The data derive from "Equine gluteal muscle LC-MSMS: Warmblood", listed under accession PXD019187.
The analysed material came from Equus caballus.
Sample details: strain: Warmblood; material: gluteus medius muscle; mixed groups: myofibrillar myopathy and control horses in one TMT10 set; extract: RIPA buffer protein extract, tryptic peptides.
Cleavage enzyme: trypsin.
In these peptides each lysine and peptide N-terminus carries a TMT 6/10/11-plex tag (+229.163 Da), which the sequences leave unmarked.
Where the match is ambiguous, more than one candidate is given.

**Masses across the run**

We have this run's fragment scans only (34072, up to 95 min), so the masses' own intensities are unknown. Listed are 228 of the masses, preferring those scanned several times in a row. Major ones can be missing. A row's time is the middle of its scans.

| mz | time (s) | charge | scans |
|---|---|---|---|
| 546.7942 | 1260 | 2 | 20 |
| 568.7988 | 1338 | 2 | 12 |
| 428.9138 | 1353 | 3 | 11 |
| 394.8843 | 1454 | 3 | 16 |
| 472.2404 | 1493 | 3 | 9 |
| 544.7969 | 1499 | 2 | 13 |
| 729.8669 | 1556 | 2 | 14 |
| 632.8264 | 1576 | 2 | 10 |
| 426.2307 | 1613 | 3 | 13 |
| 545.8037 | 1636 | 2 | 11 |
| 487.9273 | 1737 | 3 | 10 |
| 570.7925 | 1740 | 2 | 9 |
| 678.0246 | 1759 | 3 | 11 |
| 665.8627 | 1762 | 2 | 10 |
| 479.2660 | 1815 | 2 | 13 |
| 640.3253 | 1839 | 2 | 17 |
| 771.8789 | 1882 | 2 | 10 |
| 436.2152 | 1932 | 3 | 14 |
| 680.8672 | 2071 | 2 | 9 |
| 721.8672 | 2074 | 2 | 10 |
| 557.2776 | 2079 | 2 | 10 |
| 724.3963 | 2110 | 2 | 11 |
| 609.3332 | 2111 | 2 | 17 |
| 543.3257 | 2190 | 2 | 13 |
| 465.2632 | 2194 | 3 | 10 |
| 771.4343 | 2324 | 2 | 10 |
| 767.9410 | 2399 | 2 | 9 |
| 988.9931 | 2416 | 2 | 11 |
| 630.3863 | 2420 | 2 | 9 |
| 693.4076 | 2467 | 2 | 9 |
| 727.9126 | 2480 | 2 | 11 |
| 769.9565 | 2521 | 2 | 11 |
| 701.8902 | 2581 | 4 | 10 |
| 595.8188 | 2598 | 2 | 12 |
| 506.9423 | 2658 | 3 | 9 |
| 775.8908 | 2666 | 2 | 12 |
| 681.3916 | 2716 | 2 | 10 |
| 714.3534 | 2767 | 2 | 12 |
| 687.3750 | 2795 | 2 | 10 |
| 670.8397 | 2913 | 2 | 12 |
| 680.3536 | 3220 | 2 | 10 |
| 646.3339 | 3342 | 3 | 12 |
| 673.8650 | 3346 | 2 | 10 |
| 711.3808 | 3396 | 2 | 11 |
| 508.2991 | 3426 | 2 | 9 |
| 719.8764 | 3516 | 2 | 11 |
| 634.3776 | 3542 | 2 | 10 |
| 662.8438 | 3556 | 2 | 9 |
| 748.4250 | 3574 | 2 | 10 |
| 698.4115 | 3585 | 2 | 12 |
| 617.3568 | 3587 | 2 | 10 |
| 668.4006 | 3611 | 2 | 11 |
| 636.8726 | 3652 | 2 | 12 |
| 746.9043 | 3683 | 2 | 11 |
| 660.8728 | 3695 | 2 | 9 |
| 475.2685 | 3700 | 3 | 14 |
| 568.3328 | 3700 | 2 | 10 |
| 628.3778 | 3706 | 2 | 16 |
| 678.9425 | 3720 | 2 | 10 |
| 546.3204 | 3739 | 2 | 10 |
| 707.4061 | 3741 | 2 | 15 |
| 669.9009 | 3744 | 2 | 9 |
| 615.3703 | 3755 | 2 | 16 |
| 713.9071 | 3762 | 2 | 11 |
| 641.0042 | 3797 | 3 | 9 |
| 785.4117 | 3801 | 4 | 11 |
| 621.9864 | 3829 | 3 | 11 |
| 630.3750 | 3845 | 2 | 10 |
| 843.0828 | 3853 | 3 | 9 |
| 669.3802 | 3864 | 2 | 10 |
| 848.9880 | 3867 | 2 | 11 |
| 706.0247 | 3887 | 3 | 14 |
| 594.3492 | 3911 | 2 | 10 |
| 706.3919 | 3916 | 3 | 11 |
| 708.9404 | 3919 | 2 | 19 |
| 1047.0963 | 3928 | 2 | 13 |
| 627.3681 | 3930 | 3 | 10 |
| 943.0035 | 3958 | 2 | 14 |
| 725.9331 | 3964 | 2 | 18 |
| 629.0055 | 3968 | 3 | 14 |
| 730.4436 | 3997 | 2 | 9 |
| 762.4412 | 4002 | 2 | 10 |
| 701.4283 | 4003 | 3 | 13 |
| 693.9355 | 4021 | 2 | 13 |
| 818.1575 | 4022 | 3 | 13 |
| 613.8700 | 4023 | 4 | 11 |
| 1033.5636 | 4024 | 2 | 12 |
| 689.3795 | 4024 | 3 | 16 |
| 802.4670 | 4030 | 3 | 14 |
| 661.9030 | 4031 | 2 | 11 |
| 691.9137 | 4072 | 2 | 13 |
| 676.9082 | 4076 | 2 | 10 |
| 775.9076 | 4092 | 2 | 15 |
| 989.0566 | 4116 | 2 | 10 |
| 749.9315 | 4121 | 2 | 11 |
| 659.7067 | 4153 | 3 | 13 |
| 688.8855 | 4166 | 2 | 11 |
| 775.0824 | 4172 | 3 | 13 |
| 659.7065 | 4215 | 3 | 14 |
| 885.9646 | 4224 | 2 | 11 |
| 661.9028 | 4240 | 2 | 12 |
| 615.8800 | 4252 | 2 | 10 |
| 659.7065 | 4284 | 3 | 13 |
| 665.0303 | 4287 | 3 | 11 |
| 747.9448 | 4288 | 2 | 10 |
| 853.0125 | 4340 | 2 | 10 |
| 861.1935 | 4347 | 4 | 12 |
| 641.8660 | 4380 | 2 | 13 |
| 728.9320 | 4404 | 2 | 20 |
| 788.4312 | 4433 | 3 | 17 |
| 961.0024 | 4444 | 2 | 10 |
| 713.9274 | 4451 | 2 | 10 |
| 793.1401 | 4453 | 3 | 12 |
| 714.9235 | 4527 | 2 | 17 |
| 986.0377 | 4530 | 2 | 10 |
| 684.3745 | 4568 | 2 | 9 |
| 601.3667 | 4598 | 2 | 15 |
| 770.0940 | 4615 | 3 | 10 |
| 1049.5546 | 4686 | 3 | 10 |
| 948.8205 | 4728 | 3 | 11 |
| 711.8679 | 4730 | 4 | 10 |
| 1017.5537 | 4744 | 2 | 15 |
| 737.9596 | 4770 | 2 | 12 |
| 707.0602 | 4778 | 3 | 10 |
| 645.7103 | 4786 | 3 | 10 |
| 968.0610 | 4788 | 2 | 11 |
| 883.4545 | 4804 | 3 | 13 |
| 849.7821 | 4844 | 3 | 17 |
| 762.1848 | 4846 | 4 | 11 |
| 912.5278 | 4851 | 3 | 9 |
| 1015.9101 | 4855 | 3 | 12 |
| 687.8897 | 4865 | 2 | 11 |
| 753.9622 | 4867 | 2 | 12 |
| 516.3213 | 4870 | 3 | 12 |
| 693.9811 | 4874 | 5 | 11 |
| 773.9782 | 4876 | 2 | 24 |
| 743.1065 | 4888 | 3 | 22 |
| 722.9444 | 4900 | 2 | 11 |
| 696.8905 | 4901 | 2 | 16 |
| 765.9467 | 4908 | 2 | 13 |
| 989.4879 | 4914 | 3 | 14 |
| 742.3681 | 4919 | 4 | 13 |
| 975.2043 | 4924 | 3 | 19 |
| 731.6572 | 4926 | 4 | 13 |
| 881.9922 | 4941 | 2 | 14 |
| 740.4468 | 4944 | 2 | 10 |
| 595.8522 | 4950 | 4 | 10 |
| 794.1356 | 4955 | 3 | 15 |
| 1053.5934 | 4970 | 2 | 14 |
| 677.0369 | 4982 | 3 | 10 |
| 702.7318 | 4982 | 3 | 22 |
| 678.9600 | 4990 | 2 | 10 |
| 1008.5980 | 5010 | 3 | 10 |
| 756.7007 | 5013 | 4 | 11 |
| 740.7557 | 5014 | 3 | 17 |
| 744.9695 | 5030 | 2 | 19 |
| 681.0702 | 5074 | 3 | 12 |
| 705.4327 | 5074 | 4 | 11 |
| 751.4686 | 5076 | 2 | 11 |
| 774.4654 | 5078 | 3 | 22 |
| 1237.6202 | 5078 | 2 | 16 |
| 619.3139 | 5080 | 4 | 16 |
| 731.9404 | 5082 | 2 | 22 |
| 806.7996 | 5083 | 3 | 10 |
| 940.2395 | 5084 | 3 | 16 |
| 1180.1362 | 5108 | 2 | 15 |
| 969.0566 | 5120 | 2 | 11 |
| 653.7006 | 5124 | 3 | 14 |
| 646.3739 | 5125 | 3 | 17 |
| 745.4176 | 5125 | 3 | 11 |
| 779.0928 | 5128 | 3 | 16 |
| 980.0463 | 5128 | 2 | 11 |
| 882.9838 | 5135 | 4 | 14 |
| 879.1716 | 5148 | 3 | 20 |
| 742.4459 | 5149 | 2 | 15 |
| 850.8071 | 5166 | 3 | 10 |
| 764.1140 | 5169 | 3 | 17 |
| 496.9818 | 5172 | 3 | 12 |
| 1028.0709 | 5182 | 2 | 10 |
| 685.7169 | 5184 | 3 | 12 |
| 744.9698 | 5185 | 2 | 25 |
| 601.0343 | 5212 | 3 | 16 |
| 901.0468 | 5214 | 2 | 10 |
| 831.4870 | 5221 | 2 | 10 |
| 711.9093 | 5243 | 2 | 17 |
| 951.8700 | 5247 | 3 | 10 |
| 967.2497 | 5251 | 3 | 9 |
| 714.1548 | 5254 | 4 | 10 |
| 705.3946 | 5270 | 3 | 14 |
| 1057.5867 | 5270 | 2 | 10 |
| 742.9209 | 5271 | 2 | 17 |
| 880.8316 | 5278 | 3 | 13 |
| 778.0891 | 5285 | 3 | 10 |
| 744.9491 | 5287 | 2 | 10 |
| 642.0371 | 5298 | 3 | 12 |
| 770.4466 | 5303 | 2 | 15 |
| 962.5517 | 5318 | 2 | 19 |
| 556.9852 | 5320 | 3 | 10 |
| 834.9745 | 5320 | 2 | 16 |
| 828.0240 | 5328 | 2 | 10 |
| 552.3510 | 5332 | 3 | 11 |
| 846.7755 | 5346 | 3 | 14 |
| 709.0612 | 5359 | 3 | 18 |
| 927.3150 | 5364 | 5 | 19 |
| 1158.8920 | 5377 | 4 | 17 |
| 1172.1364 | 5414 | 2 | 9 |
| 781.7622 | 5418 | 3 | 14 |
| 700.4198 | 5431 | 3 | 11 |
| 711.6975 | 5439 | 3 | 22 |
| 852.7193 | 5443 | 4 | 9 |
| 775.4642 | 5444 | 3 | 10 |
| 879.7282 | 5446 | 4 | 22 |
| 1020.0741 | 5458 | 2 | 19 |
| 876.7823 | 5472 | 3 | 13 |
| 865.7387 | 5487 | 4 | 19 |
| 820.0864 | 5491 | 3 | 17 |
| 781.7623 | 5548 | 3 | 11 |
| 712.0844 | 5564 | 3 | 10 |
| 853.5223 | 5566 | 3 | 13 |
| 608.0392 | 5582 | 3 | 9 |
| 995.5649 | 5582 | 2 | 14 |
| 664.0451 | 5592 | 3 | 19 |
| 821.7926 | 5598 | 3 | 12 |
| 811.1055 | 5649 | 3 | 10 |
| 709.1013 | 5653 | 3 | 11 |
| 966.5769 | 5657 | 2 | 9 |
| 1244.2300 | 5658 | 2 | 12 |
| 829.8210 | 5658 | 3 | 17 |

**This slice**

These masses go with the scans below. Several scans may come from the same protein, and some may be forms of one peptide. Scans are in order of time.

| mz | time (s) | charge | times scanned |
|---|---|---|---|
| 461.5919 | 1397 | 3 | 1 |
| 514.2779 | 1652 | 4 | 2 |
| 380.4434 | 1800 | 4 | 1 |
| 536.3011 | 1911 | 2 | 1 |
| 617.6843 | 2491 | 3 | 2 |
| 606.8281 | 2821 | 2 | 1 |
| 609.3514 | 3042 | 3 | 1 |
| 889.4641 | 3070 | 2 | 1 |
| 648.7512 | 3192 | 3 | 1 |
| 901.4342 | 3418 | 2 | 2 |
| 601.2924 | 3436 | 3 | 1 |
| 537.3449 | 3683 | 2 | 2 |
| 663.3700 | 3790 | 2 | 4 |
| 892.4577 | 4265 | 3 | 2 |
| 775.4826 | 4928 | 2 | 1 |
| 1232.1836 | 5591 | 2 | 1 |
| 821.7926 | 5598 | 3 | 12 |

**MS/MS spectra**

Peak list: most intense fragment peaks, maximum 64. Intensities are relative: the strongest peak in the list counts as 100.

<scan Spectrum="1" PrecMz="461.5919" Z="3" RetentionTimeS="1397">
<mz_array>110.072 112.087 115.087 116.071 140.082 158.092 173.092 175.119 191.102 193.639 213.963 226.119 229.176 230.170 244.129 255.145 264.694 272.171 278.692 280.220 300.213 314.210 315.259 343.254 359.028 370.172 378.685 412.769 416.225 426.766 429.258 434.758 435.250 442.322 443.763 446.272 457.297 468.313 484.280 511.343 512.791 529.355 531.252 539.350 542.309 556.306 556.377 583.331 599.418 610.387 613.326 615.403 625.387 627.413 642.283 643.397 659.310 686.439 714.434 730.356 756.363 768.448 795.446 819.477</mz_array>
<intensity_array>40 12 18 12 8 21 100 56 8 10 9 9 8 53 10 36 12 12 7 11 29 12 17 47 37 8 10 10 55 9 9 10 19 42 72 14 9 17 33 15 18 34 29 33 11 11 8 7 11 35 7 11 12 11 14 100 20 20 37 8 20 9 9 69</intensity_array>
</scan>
Peaks accounted for: 175.12 is y1 | 416.23 is y4 | 230.17 is intact tag | 255.15 is y2-NH3 | 610.39 is b4-NH3 | 484.28 is b7++ | 539.35 is b3-NH3 | 531.25 is y5 | 158.09 is y1-NH3 | 659.31 is y6 | 756.36 is y7 | 512.79 is b8++ | 468.31 is b2-NH3 | 642.28 is y6-NH3 | 314.21 is b4++ | 112.09 is imm(R-NH3) | 272.17 is y2 | 556.31 is b9++ | 599.42 is a4 | 627.41 is b4 | 193.64 is b1++ | 378.69 is y7++ | 426.77 is b6++ | 370.17 is y7-NH3++ | 556.38 is b3 | 278.69 is b3++
Matches: {"RVAAPQDGSPR": 0.99}

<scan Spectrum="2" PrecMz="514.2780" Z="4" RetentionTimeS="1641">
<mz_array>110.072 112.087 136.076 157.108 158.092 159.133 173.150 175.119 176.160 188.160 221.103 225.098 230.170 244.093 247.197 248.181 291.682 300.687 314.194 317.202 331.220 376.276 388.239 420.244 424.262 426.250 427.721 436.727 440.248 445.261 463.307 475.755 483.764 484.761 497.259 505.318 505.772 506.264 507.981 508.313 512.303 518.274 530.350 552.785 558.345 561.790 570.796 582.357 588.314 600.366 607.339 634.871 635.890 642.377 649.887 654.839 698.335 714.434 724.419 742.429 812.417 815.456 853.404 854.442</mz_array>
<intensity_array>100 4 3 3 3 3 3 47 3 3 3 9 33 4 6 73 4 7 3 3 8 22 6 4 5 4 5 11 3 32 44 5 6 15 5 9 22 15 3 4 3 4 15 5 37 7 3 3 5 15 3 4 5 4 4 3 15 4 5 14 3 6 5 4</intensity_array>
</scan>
Peaks accounted for: 110.07 is imm(H) | 463.31 is y2 | 558.35 is b4 | 230.17 is intact tag | 445.26 is b3 | 376.28 is y1 | 530.35 is a4 | 600.37 is y3 | 742.43 is b6 | 225.10 is internal SH | 300.69 is y3++ | 561.79 is b10-H2O++ | 388.24 is b2 | 815.46 is y5 | 483.76 is b8++ | 724.42 is b6-H2O | 588.31 is y9++ | 291.68 is y3-H2O++ | 518.27 is b9-H2O++ | 714.43 is a6 | 570.80 is b10++ | 654.84 is b12-H2O++ | 440.25 is b7++ | 582.36 is y3-H2O | 317.20 is b1
Matches: {"SAGLPSHSSSVSQHSK": 0.99}

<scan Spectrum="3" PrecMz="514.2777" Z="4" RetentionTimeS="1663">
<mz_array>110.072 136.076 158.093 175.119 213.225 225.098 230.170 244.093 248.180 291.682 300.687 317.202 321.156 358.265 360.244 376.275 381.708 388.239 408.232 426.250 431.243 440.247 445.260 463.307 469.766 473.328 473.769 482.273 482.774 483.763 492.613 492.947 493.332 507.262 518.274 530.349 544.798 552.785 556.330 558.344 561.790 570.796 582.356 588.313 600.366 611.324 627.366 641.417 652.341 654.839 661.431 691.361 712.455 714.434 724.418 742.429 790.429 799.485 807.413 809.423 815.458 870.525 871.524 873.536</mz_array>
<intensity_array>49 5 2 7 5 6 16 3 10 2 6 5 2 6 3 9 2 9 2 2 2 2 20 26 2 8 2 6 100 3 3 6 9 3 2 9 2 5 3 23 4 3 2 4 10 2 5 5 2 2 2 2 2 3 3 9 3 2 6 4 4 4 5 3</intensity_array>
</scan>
Same precursor as scan 2 and at about the same time. The peaks in common include that scan's b8++, b10++, y1, y2, y3, y3++, y5 and y9++.
Peaks accounted for: 110.07 is imm(H) | 463.31 is y2 | 558.34 is b4 | 445.26 is b3 | 230.17 is intact tag | 600.37 is y3 | 376.28 is y1 | 388.24 is b2 | 742.43 is b6 | 530.35 is a4 | 358.27 is y1-H2O | 225.10 is internal SH | 300.69 is y3++ | 317.20 is b1 | 815.46 is y5 | 561.79 is b10-H2O++ | 588.31 is y9++ | 483.76 is b8++ | 724.42 is b6-H2O | 714.43 is a6 | 360.24 is a2 | 570.80 is b10++ | 691.36 is y11-H2O++ | 611.32 is b11-H2O++ | 544.80 is y8++ | 440.25 is b7++ | 518.27 is b9-H2O++ | 654.84 is b12-H2O++ | 291.68 is y3-H2O++ | 408.23 is y5++ | 582.36 is y3-H2O | 431.24 is b7-H2O++
Matches: {"SAGLPSHSSSVSQHSK": 0.99}

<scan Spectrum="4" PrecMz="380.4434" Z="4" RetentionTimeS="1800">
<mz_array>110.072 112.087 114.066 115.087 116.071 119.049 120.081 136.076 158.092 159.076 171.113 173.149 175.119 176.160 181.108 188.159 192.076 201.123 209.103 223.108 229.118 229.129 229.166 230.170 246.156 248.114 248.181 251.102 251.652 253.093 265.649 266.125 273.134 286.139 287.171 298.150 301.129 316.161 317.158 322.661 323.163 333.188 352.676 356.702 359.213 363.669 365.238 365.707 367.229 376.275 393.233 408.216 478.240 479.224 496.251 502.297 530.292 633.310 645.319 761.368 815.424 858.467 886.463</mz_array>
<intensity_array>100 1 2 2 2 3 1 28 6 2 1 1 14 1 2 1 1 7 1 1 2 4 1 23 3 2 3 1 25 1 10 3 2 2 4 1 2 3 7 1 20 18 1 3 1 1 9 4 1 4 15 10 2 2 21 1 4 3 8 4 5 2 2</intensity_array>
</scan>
Peaks accounted for: 110.07 is imm(H) | 136.08 is imm(Y) | 230.17 is intact tag | 496.25 is y4 | 323.16 is b3++ | 333.19 is y3 | 393.23 is b1 | 175.12 is y1 | 265.65 is b2++ | 408.22 is b5++ | 365.24 is a1 | 645.32 is b3 | 201.12 is internal DL-CO | 317.16 is y5++ | 158.09 is y1-NH3 | 815.42 is b5 | 530.29 is b2 | 761.37 is y7 | 229.13 is y2-NH3 | 633.31 is y5 | 246.16 is y2 | 266.13 is internal GAH | 316.16 is y3-NH3 | 159.08 is internal SA | 301.13 is internal HY | 181.11 is internal AH-CO | 886.46 is b6 | 229.12 is internal DL | 286.14 is internal DLG | 273.13 is internal HY-CO | 479.22 is y4-NH3 | 478.24 is y4-H2O | 858.47 is a6 | 502.30 is a2 | 253.09 is internal HD | 112.09 is imm(R-NH3) | 223.11 is internal YS-CO | 209.10 is internal AH | 251.10 is internal YS | 171.11 is internal LG | 352.68 is y6++
Matches: {"YHDLGAHYSAR": 0.99}

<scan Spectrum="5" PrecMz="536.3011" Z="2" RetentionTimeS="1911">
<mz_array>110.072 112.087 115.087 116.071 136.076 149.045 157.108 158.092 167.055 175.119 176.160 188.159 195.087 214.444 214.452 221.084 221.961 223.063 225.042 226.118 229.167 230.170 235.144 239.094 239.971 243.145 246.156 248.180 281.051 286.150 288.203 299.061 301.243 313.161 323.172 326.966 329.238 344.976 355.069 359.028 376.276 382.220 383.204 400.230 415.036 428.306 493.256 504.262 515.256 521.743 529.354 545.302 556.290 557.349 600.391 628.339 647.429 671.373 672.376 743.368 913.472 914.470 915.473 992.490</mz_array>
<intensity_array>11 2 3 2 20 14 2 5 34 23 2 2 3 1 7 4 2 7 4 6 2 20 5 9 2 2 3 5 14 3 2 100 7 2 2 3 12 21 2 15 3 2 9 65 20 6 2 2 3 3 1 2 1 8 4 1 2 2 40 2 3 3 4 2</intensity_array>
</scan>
Peaks accounted for: 400.23 is y3 | 672.38 is b4 | 175.12 is y1 | 230.17 is intact tag | 329.24 is b1 | 383.20 is y3-NH3 | 557.35 is b3 | 301.24 is a1 | 428.31 is b2 | 158.09 is y1-NH3 | 286.15 is y2-NH3 | 515.26 is y4 | 112.09 is imm(R-NH3) | 743.37 is y6 | 382.22 is y3-H2O | 157.11 is y1-H2O | 529.35 is a3
Matches: {"VVEDPQR": 0.99}

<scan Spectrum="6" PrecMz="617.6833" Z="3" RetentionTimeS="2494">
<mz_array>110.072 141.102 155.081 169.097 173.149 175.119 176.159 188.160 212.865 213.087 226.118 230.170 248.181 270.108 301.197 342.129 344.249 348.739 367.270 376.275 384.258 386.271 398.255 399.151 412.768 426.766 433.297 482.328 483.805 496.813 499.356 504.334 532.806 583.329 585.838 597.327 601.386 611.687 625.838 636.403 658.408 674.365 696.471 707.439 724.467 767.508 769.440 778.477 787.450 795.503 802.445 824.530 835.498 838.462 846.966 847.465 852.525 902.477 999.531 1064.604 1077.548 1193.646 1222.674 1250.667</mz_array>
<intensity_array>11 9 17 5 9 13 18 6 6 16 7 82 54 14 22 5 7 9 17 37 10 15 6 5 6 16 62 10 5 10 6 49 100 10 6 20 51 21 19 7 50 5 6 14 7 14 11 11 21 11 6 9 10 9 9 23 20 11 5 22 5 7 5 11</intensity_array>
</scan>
Peaks accounted for: 532.81 is b9++ | 230.17 is intact tag | 433.30 is y2 | 601.39 is y4 | 658.41 is y5 | 504.33 is y3 | 376.28 is y1 | 1064.60 is b9 | 301.20 is y4++ | 787.45 is y6 | 611.69 is precursor-H2O+++ | 597.33 is b10++ | 852.53 is b7 | 625.84 is b11++ | 155.08 is internal PG | 426.77 is b7++ | 213.09 is internal PD | 386.27 is b1 | 707.44 is b5-NH3 | 270.11 is internal GPD | 767.51 is a6 | 769.44 is y6-H2O | 902.48 is y7 | 1250.67 is b11 | 795.50 is b6 | 778.48 is b6-NH3 | 835.50 is b7-NH3 | 482.33 is b2-NH3 | 141.10 is internal PA-CO | 824.53 is a7 | 724.47 is b5 | 636.40 is b4-NH3 | 226.12 is internal PGA | 1193.65 is b10 | 398.26 is b6++ | 499.36 is b2 | 696.47 is a5 | 342.13 is internal PDE | 169.10 is internal PA | 999.53 is y8 | 399.15 is internal GPDE | 1222.67 is a11 | 674.37 is b12++
Matches: {"RLPGAAGPDEGPAGK": 0.99}

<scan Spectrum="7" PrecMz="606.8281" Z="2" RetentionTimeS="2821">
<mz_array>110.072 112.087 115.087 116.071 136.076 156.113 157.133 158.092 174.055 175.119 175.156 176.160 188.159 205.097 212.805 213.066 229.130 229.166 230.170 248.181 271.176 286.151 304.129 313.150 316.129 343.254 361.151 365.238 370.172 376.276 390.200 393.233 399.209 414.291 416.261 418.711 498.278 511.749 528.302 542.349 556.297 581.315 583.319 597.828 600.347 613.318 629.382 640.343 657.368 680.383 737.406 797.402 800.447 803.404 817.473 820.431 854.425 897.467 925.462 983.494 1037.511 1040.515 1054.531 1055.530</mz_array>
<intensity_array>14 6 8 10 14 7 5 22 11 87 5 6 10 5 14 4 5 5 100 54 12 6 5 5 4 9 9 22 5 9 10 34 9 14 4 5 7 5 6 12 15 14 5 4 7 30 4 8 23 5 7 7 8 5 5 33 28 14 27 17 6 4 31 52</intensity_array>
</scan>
Peaks accounted for: 230.17 is intact tag | 175.12 is y1 | 393.23 is b1 | 820.43 is y8 | 613.32 is b3 | 854.43 is b6 | 925.46 is b7 | 657.37 is y7 | 365.24 is a1 | 158.09 is y1-NH3 | 556.30 is b2 | 897.47 is a7 | 136.08 is imm(Y) | 271.18 is y2-NH3 | 640.34 is y7-NH3 | 600.35 is y6 | 797.40 is b5 | 112.09 is imm(R-NH3) | 528.30 is a2 | 583.32 is y6-NH3 | 313.15 is internal PSGA | 803.40 is y8-NH3 | 416.26 is y4 | 597.83 is precursor-H2O++
Matches: {"YYGPSGALR": 0.99}

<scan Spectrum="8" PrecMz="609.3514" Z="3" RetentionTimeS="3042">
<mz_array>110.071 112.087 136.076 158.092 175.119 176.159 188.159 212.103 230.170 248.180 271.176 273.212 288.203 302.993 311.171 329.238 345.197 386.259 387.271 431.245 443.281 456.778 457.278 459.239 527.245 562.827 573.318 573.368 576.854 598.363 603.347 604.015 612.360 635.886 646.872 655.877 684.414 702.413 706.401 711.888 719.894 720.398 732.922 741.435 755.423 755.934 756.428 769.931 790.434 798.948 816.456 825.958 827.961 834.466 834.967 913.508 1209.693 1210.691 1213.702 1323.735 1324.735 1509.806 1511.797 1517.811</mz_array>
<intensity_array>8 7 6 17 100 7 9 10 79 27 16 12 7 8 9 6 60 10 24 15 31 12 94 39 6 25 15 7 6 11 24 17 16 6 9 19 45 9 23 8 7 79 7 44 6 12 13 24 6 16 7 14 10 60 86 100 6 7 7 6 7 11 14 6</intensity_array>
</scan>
Peaks accounted for: 175.12 is y1 | 913.51 is y8 | 457.28 is b4++ | 230.17 is intact tag | 720.40 is b9++ | 345.20 is b1 | 684.41 is y10++ | 741.44 is y11++ | 459.24 is b2 | 562.83 is b6++ | 769.93 is b10++ | 603.35 is y5 | 387.27 is y3 | 655.88 is b8++ | 158.09 is y1-NH3 | 612.36 is b7++ | 271.18 is y2-NH3 | 431.25 is a2 | 212.10 is internal NP | 646.87 is b8-H2O++ | 702.41 is y6 | 311.17 is internal PNV | 711.89 is b9-NH3++ | 732.92 is y11-NH3++ | 816.46 is y7 | 288.20 is y2 | 112.09 is imm(R-NH3) | 635.89 is y9++ | 527.25 is internal PNVSE
Matches: {"DNPKPNVSEVLR": 0.99}

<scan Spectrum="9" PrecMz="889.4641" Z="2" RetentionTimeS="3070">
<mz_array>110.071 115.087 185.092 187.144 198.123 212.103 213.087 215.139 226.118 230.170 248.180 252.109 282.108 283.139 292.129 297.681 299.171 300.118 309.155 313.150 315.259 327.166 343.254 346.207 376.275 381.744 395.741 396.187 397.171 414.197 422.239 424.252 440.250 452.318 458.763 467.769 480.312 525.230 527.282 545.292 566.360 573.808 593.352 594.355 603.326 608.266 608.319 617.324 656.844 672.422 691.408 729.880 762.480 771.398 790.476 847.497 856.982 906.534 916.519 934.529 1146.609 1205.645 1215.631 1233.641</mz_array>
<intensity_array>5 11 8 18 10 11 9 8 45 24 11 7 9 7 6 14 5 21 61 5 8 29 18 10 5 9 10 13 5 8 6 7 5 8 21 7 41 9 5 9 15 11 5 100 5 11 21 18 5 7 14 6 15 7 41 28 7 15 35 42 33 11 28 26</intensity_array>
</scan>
Peaks accounted for: 594.36 is b3 | 309.16 is internal PQT-H2O | 226.12 is internal PQ | 934.53 is b7 | 480.31 is b2 | 790.48 is b5 | 916.52 is b7-H2O | 1146.61 is b9 | 327.17 is internal PQT | 847.50 is b6 | 1215.63 is b10-H2O | 1233.64 is b10 | 230.17 is intact tag | 458.76 is b7-H2O++ | 300.12 is internal SPD | 608.32 is b10-H2O++ | 187.14 is internal TI-CO | 617.32 is b10++ | 343.25 is b1 | 906.53 is a7 | 566.36 is a3 | 762.48 is a5 | 691.41 is b4 | 1205.65 is a10 | 212.10 is internal NP | 573.81 is b9++ | 198.12 is internal PQ-CO | 282.11 is internal SPD-H2O | 525.23 is internal PDSPQ | 213.09 is internal PD | 545.29 is y5 | 414.20 is internal SPQT | 185.09 is internal SP | 315.26 is a1 | 452.32 is a2 | 215.14 is internal TI | 252.11 is internal HN | 771.40 is b13-H2O++ | 467.77 is b7++ | 729.88 is b12++ | 110.07 is imm(H) | 656.84 is b11-H2O++ | 440.25 is internal PQTI | 313.15 is internal SPQ | 397.17 is internal PDSP | 527.28 is y5-H2O
Matches: {"LHNPVGSPDSPQTIS": 0.99}

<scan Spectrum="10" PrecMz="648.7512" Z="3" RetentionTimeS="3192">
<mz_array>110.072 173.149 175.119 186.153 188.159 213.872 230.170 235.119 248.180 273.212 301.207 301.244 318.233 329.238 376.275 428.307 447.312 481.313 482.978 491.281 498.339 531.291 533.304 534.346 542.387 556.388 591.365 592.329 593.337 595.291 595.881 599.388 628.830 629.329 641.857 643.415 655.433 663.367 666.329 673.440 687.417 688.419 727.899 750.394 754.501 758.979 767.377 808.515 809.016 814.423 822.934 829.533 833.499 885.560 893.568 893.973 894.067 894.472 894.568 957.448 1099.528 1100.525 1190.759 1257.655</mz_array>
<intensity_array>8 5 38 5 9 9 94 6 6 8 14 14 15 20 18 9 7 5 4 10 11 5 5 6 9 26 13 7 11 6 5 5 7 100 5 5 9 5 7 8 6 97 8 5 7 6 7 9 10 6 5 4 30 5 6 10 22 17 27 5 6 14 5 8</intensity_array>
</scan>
Peaks accounted for: 230.17 is intact tag | 175.12 is y1 | 833.50 is y7 | 556.39 is b6++ | 329.24 is b1 | 301.24 is a1 | 498.34 is y4 | 809.02 is y12++ 13C | 655.43 is b4 | 808.52 is y12++ | 428.31 is b2 | 673.44 is b8++ | 110.07 is imm(H) | 754.50 is b5 | 758.98 is y11++ | 481.31 is y4-NH3 | 599.39 is y5 | 595.88 is y8++ | 1190.76 is y8
Matches: {"VVQVVKPHTPLIR": 0.99}

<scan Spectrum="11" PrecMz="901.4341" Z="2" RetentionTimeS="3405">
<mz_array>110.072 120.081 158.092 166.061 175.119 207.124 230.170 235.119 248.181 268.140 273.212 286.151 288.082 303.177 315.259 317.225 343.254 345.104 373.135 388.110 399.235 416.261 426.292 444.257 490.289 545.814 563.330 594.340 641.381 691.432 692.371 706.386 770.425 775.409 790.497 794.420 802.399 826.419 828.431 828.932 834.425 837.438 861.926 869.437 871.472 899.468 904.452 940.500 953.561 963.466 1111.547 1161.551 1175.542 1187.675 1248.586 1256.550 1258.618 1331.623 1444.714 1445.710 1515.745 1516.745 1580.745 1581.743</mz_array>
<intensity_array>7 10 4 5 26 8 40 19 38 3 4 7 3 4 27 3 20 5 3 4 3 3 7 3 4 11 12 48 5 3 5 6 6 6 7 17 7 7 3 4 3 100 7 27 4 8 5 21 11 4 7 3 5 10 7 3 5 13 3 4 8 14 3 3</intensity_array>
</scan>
Peaks accounted for: 230.17 is intact tag | 869.44 is precursor-CH4SO++ | 315.26 is a1 | 175.12 is y1 | 343.25 is b1 | 563.33 is y4 | 120.08 is imm(F) | 899.47 is b6-CH4SO | 286.15 is y2-NH3 | 426.29 is b2-CH4SO | 1248.59 is y10-CH4SO | 775.41 is y6-CH4SO | 770.43 is b5-CH4SO | 641.38 is b4-CH4SO | 692.37 is y5 | 904.45 is y7-CH4SO | 1175.54 is b8-CH4SO | 158.09 is y1-NH3 | 303.18 is y2 | 490.29 is b2 | 963.47 is b6 | 1161.55 is y9-CH4SO | 834.43 is b5 | 416.26 is y3 | 399.24 is y3-NH3
Matches: {"LM(+15.99)SQEEM(+15.99)EFIQR": 0.99}

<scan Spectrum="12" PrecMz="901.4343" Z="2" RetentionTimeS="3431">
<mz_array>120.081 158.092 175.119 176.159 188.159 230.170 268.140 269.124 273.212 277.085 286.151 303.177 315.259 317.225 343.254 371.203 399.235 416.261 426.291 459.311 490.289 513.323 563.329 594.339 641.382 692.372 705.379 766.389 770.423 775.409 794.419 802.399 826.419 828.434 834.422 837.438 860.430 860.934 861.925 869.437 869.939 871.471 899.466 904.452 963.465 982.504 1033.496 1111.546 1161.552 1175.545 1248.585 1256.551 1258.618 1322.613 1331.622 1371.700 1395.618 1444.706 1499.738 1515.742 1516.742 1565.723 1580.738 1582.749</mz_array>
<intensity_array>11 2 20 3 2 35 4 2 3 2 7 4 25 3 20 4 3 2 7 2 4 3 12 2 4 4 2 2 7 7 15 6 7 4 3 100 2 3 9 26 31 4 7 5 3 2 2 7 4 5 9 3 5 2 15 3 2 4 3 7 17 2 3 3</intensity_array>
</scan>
The same precursor as scan 11 and at about the same time. Shared peaks include that scan's b2, b5, b6, y1, y2, y3, y4 and y5.
Peaks accounted for: 230.17 is intact tag | 869.94 is precursor-CH4SO++ 13C | 869.44 is precursor-CH4SO++ | 315.26 is a1 | 175.12 is y1 | 343.25 is b1 | 563.33 is y4 | 120.08 is imm(F) | 1248.59 is y10-CH4SO | 286.15 is y2-NH3 | 899.47 is b6-CH4SO | 775.41 is y6-CH4SO | 426.29 is b2-CH4SO | 770.42 is b5-CH4SO | 904.45 is y7-CH4SO | 1175.55 is b8-CH4SO | 641.38 is b4-CH4SO | 1161.55 is y9-CH4SO | 303.18 is y2 | 490.29 is b2 | 692.37 is y5 | 834.42 is b5 | 399.24 is y3-NH3 | 513.32 is b3-CH4SO | 963.47 is b6 | 1033.50 is y8-CH4SO | 1395.62 is y11-CH4SO | 158.09 is y1-NH3 | 1322.61 is b9-CH4SO | 416.26 is y3 | 705.38 is b4
Matches: {"LM(+15.99)SQEEM(+15.99)EFIQR": 0.99}

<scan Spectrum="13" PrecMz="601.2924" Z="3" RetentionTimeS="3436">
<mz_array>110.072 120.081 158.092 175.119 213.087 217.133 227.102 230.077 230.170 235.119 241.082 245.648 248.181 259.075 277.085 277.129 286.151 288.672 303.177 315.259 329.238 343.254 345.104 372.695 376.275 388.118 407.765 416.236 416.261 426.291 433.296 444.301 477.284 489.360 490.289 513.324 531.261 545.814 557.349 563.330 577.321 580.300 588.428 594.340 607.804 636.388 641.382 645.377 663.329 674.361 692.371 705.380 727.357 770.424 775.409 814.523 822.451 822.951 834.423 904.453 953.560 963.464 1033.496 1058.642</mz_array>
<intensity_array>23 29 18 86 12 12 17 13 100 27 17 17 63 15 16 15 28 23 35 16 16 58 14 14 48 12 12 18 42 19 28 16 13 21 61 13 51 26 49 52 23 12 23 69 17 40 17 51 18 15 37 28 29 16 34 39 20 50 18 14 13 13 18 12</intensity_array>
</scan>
Same neutral mass as scan 12, at another charge and at about the same time. Shared peaks include that scan's b4, b5, b6, y1, y2, y3, y4 and y5.
Peaks accounted for: 230.17 is intact tag | 175.12 is y1 | 490.29 is b2 | 343.25 is b1 | 563.33 is y4 | 416.26 is y3 | 692.37 is y5 | 303.18 is y2 | 775.41 is y6-CH4SO | 120.08 is imm(F) | 286.15 is y2-NH3 | 705.38 is b4 | 577.32 is b3 | 426.29 is b2-CH4SO | 158.09 is y1-NH3 | 834.42 is b5 | 1033.50 is y8-CH4SO | 641.38 is b4-CH4SO | 770.42 is b5-CH4SO | 315.26 is a1 | 674.36 is y5-H2O | 904.45 is y7-CH4SO | 513.32 is b3-CH4SO | 963.46 is b6
Matches: {"LM(+15.99)SQEEM(+15.99)EFIQR": 0.99}

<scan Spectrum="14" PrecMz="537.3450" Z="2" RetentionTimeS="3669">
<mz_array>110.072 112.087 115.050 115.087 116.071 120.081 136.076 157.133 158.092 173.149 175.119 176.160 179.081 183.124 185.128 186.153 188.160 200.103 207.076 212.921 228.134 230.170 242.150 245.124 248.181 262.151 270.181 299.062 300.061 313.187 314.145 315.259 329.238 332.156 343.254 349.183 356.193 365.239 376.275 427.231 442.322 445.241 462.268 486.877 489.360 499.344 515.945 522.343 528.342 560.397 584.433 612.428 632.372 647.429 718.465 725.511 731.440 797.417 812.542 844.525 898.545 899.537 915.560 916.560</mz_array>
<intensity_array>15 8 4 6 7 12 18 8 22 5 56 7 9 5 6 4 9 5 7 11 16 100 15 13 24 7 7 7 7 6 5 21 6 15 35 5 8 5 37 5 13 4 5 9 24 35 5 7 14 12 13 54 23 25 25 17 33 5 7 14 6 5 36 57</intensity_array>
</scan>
Peaks accounted for: 230.17 is intact tag | 175.12 is y1 | 612.43 is b4 | 343.25 is b1 | 499.34 is b3 | 731.44 is y7 | 632.37 is y6 | 158.09 is y1-NH3 | 315.26 is a1 | 725.51 is b5 | 332.16 is y3-NH3 | 528.34 is precursor-H2O++ | 442.32 is b2 | 584.43 is a4 | 245.12 is y2-NH3 | 112.09 is imm(R-NH3) | 812.54 is b6 | 270.18 is internal VGI | 262.15 is y2 | 349.18 is y3 | 462.27 is y4 | 445.24 is y4-NH3
Matches: {"LVGIISSR": 0.99}

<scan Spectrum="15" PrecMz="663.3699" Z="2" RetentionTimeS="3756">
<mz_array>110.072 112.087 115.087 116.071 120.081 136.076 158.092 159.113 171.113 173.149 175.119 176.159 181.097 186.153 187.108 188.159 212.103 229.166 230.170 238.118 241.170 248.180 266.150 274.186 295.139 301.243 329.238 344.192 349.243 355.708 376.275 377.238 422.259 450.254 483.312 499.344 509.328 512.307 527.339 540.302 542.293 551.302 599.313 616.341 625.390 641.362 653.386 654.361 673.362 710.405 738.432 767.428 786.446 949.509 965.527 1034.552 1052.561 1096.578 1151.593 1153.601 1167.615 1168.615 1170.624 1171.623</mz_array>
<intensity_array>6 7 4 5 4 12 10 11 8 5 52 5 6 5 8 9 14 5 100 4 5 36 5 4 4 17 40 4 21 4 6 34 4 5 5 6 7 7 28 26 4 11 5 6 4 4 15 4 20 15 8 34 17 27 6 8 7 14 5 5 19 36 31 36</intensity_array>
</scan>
Peaks accounted for: 230.17 is intact tag | 175.12 is y1 | 767.43 is b5 | 377.24 is b1 | 949.51 is y9 | 540.30 is b2 | 349.24 is a1 | 673.36 is y7 | 786.45 is y8 | 710.41 is b4 | 653.39 is b3 | 212.10 is internal GGP | 136.08 is imm(Y) | 158.09 is y1-NH3 | 1034.55 is b8-H2O | 512.31 is a2 | 1052.56 is b8 | 112.09 is imm(R-NH3) | 616.34 is y6 | 965.53 is b7 | 599.31 is y6-NH3 | 542.29 is y5-NH3 | 120.08 is imm(F) | 625.39 is a3 | 274.19 is y2 | 344.19 is y3-NH3
Matches: {"FYLGGPTSVR": 0.99}

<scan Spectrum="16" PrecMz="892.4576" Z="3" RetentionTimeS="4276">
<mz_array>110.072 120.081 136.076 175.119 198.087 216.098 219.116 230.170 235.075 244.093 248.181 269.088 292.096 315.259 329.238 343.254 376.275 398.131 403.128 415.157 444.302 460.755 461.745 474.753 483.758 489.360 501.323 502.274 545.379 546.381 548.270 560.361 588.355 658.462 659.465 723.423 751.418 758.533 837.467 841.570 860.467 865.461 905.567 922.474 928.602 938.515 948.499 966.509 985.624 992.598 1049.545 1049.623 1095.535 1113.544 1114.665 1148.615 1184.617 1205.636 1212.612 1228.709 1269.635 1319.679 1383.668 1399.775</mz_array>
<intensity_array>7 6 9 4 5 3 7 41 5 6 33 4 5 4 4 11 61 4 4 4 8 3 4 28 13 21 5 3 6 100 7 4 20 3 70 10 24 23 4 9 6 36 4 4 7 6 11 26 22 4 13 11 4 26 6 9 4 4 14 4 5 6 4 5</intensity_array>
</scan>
Peaks accounted for: 546.38 is y3 | 659.47 is y4 | 376.28 is y1 | 230.17 is intact tag | 865.46 is b6 | 1113.54 is b8 | 966.51 is b7 | 751.42 is b5 | 758.53 is y5 | 985.62 is y8-CH4SO | 489.36 is y2 | 588.36 is b4 | 1212.61 is b9 | 1049.55 is b8-CH4SO | 343.25 is b1 | 1049.62 is y8 | 948.50 is b7-H2O | 723.42 is a5 | 136.08 is imm(Y) | 841.57 is y6-CH4SO | 1148.62 is b9-CH4SO | 444.30 is b2 | 928.60 is y7-CH4SO | 938.52 is a7 | 1114.67 is y9-CH4SO | 1319.68 is b11-CH4SO | 244.09 is internal NE | 198.09 is internal NT-H2O | 1269.64 is b10 | 1399.78 is y12-CH4SO | 501.32 is b3 | 235.08 is internal SM(+15.99) | 292.10 is internal GSM(+15.99) | 905.57 is y6 | 837.47 is a6 | 1095.54 is b8-H2O | 1383.67 is b11 | 315.26 is a1 | 1184.62 is a9 | 560.36 is a4 | 1205.64 is b10-CH4SO | 1228.71 is y10-CH4SO | 415.16 is internal GNNE | 992.60 is y7 | 216.10 is internal NT
Matches: {"LTGSYNTM(+15.99)VGNNEGSM(+15.99)VLGLK": 0.99}

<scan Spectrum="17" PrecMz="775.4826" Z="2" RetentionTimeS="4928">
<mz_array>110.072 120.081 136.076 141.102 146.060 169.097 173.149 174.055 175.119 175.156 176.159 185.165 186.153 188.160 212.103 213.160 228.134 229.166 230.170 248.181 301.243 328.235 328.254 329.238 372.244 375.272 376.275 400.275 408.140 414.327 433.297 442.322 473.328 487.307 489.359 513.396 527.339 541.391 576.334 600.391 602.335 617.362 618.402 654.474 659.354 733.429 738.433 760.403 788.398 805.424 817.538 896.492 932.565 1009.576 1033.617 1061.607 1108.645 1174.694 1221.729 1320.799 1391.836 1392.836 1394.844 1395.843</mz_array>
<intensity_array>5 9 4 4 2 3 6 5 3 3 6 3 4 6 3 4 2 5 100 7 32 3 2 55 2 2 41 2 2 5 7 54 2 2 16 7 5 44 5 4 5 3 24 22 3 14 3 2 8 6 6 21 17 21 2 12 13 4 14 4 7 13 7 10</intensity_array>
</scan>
Peaks accounted for: 230.17 is intact tag | 329.24 is b1 | 442.32 is b2 | 376.28 is y1 | 301.24 is a1 | 489.36 is y2 | 1221.73 is y9 | 1108.65 is y8 | 1061.61 is b8 | 414.33 is a2 | 1174.69 is b9 | 136.08 is imm(Y) | 1033.62 is a8
Matches: {"VIYLQGSALK": 0.20, "VIYQLGSALK": 0.05}
These differ by one swap of neighbours.

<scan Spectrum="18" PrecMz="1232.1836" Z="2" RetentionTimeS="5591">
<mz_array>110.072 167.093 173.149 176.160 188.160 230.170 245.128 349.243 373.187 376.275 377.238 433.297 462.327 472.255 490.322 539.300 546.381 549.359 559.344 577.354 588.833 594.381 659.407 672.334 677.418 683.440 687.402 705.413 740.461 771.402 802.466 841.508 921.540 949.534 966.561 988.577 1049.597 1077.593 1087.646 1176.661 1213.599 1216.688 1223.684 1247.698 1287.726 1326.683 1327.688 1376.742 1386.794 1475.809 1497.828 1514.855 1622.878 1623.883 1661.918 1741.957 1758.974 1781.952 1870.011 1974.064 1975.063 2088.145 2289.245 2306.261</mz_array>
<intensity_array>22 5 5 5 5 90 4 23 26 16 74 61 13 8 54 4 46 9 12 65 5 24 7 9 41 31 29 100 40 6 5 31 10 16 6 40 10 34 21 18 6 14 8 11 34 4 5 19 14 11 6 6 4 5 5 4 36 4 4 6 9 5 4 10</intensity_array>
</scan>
Peaks accounted for: 705.41 is b4 | 230.17 is intact tag | 377.24 is b1 | 577.35 is b3 | 433.30 is y2 | 490.32 is b2 | 546.38 is y3 | 677.42 is a4 | 740.46 is y5 | 988.58 is y7 | 1758.97 is y14 | 1287.73 is y10 | 1077.59 is b7 | 683.44 is y4 | 841.51 is y6 | 687.40 is b4-H2O | 373.19 is internal QPF | 349.24 is a1 | 110.07 is imm(H) | 1087.65 is y8 | 1376.74 is b10 | 1176.66 is b8 | 949.53 is b6 | 376.28 is y1 | 1386.79 is y11 | 1216.69 is y9 | 462.33 is a2 | 559.34 is b3-H2O | 1247.70 is b9 | 1475.81 is b11 | 1049.60 is a7 | 921.54 is a6 | 549.36 is a3 | 672.33 is internal PFQVAE | 1975.06 is y16 13C | 472.26 is internal PFQV | 1223.68 is precursor-NH3++ | 1497.83 is y12-NH3 | 1514.86 is y12 | 1974.06 is y16 | 1623.88 is b12 13C | 802.47 is b5 | 1661.92 is y13 | 245.13 is internal PF | 1741.96 is y14-NH3 | 1622.88 is b12 | 1870.01 is y15-NH3
Matches: {"FLSQPFQVAEVFTGHLGK": 0.99}

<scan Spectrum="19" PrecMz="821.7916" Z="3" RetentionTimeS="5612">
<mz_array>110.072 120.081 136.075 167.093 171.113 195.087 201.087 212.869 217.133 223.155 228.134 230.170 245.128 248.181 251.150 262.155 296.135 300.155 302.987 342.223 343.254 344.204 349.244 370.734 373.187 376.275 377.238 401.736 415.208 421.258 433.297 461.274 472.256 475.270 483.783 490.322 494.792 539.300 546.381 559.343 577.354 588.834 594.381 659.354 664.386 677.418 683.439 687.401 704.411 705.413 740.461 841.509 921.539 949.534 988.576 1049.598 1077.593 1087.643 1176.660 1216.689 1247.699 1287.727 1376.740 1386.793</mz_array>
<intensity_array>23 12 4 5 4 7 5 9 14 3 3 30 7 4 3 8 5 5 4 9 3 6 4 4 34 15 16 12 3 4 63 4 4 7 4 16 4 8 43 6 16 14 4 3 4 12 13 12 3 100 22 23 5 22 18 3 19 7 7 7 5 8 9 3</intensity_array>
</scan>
Same neutral mass as scan 18, at another charge and at about the same time. Shared peaks include scan 18's y4, y5, y6, y7, y8, y9, y10 and y11.
Peaks accounted for: 705.41 is b4 | 433.30 is y2 | 546.38 is y3 | 373.19 is internal QPF | 230.17 is intact tag | 110.07 is imm(H) | 841.51 is y6 | 740.46 is y5 | 949.53 is b6 | 1077.59 is b7 | 988.58 is y7 | 577.35 is b3 | 377.24 is b1 | 490.32 is b2 | 376.28 is y1 | 217.13 is internal PF-CO | 683.44 is y4 | 677.42 is a4 | 120.08 is imm(F) | 687.40 is b4-H2O | 342.22 is y4++ | 1376.74 is b10 | 1287.73 is y10 | 245.13 is internal PF | 1087.64 is y8 | 1216.69 is y9 | 195.09 is internal GH | 1176.66 is b8 | 559.34 is b3-H2O | 167.09 is internal GH-CO | 300.16 is internal VAE | 201.09 is internal AE | 296.14 is internal TGH | 921.54 is a6 | 1247.70 is b9 | 370.73 is y5++ | 421.26 is y6++ | 494.79 is y7++ | 171.11 is internal VA | 472.26 is internal PFQV | 349.24 is a1 | 223.16 is internal HL-CO | 1386.79 is y11 | 1049.60 is a7 | 228.13 is internal QV | 251.15 is internal HL
Matches: {"FLSQPFQVAEVFTGHLGK": 0.99}

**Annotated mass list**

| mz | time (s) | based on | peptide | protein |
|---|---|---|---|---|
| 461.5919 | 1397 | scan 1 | RVAAPQDGSPR | SRA1 |
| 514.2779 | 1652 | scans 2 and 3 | SAGLPSHSSSVSQHSK | Mitochondrial 28S ribosomal protein S360-like protein (K9K2V8) |
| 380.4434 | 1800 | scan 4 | YHDLGAHYSAR | NDUFB10 |
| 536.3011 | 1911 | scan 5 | VVEDPQR | Transferrin (F6PKE1) |
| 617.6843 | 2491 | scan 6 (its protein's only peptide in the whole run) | RLPGAAGPDEGPAGK | THYN1 (rests on one peptide) |
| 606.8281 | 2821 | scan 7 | YYGPSGALR | Transferrin (F6PKE1) |
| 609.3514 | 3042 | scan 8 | DNPKPNVSEVLR | Mitochondrial 28S ribosomal protein S360-like protein (K9K2V8) |
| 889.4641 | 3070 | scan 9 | LHNPVGSPDSPQTIS | SRA1 |
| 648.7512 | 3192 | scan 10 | VVQVVKPHTPLIR | Mitochondrial 28S ribosomal protein S360-like protein (K9K2V8) |
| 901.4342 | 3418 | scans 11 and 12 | LM(+15.99)SQEEM(+15.99)EFIQR | Mitochondrial 28S ribosomal protein S360-like protein (K9K2V8) |
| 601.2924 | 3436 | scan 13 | LM(+15.99)SQEEM(+15.99)EFIQR | Mitochondrial 28S ribosomal protein S360-like protein (K9K2V8) |
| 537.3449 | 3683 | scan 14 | LVGIISSR | IMPDH2 |
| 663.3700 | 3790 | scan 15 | FYLGGPTSVR | SAMM50 |
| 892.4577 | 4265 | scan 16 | LTGSYNTM(+15.99)VGNNEGSM(+15.99)VLGLK | SAMM50 |
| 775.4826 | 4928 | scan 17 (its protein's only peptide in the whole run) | VIYLQGSALK (only a guess) | KCNT2, if the peptide is right (rests on one peptide) |
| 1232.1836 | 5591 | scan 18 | FLSQPFQVAEVFTGHLGK | ATP5F1B |
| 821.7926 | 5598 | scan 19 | FLSQPFQVAEVFTGHLGK | ATP5F1B |

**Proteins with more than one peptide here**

- Scans 1 and 9: 2 peptides of Steroid receptor RNA activator 1 (SRA1, F7CNG7). These scans cover residues 40-50 and 222-236 of its 236 residues.
- Scans 2, 3, 8, 10, 11, 12 and 13: 4 peptides of Mitochondrial 28S ribosomal protein S360-like protein (K9K2V8). These scans cover residues 8-20, 26-53 and 84-95 of its 99 residues.
- Scans 5 and 7: 2 peptides of Transferrin (TF, F6PKE1). These scans cover residues 304-310 and 492-500 of its 656 residues.
- Scans 15 and 16: 2 peptides of Sorting and assembly machinery component 50 homolog (SAMM50, F6WBL7). These scans cover residues 128-148 and 337-346 of its 495 residues.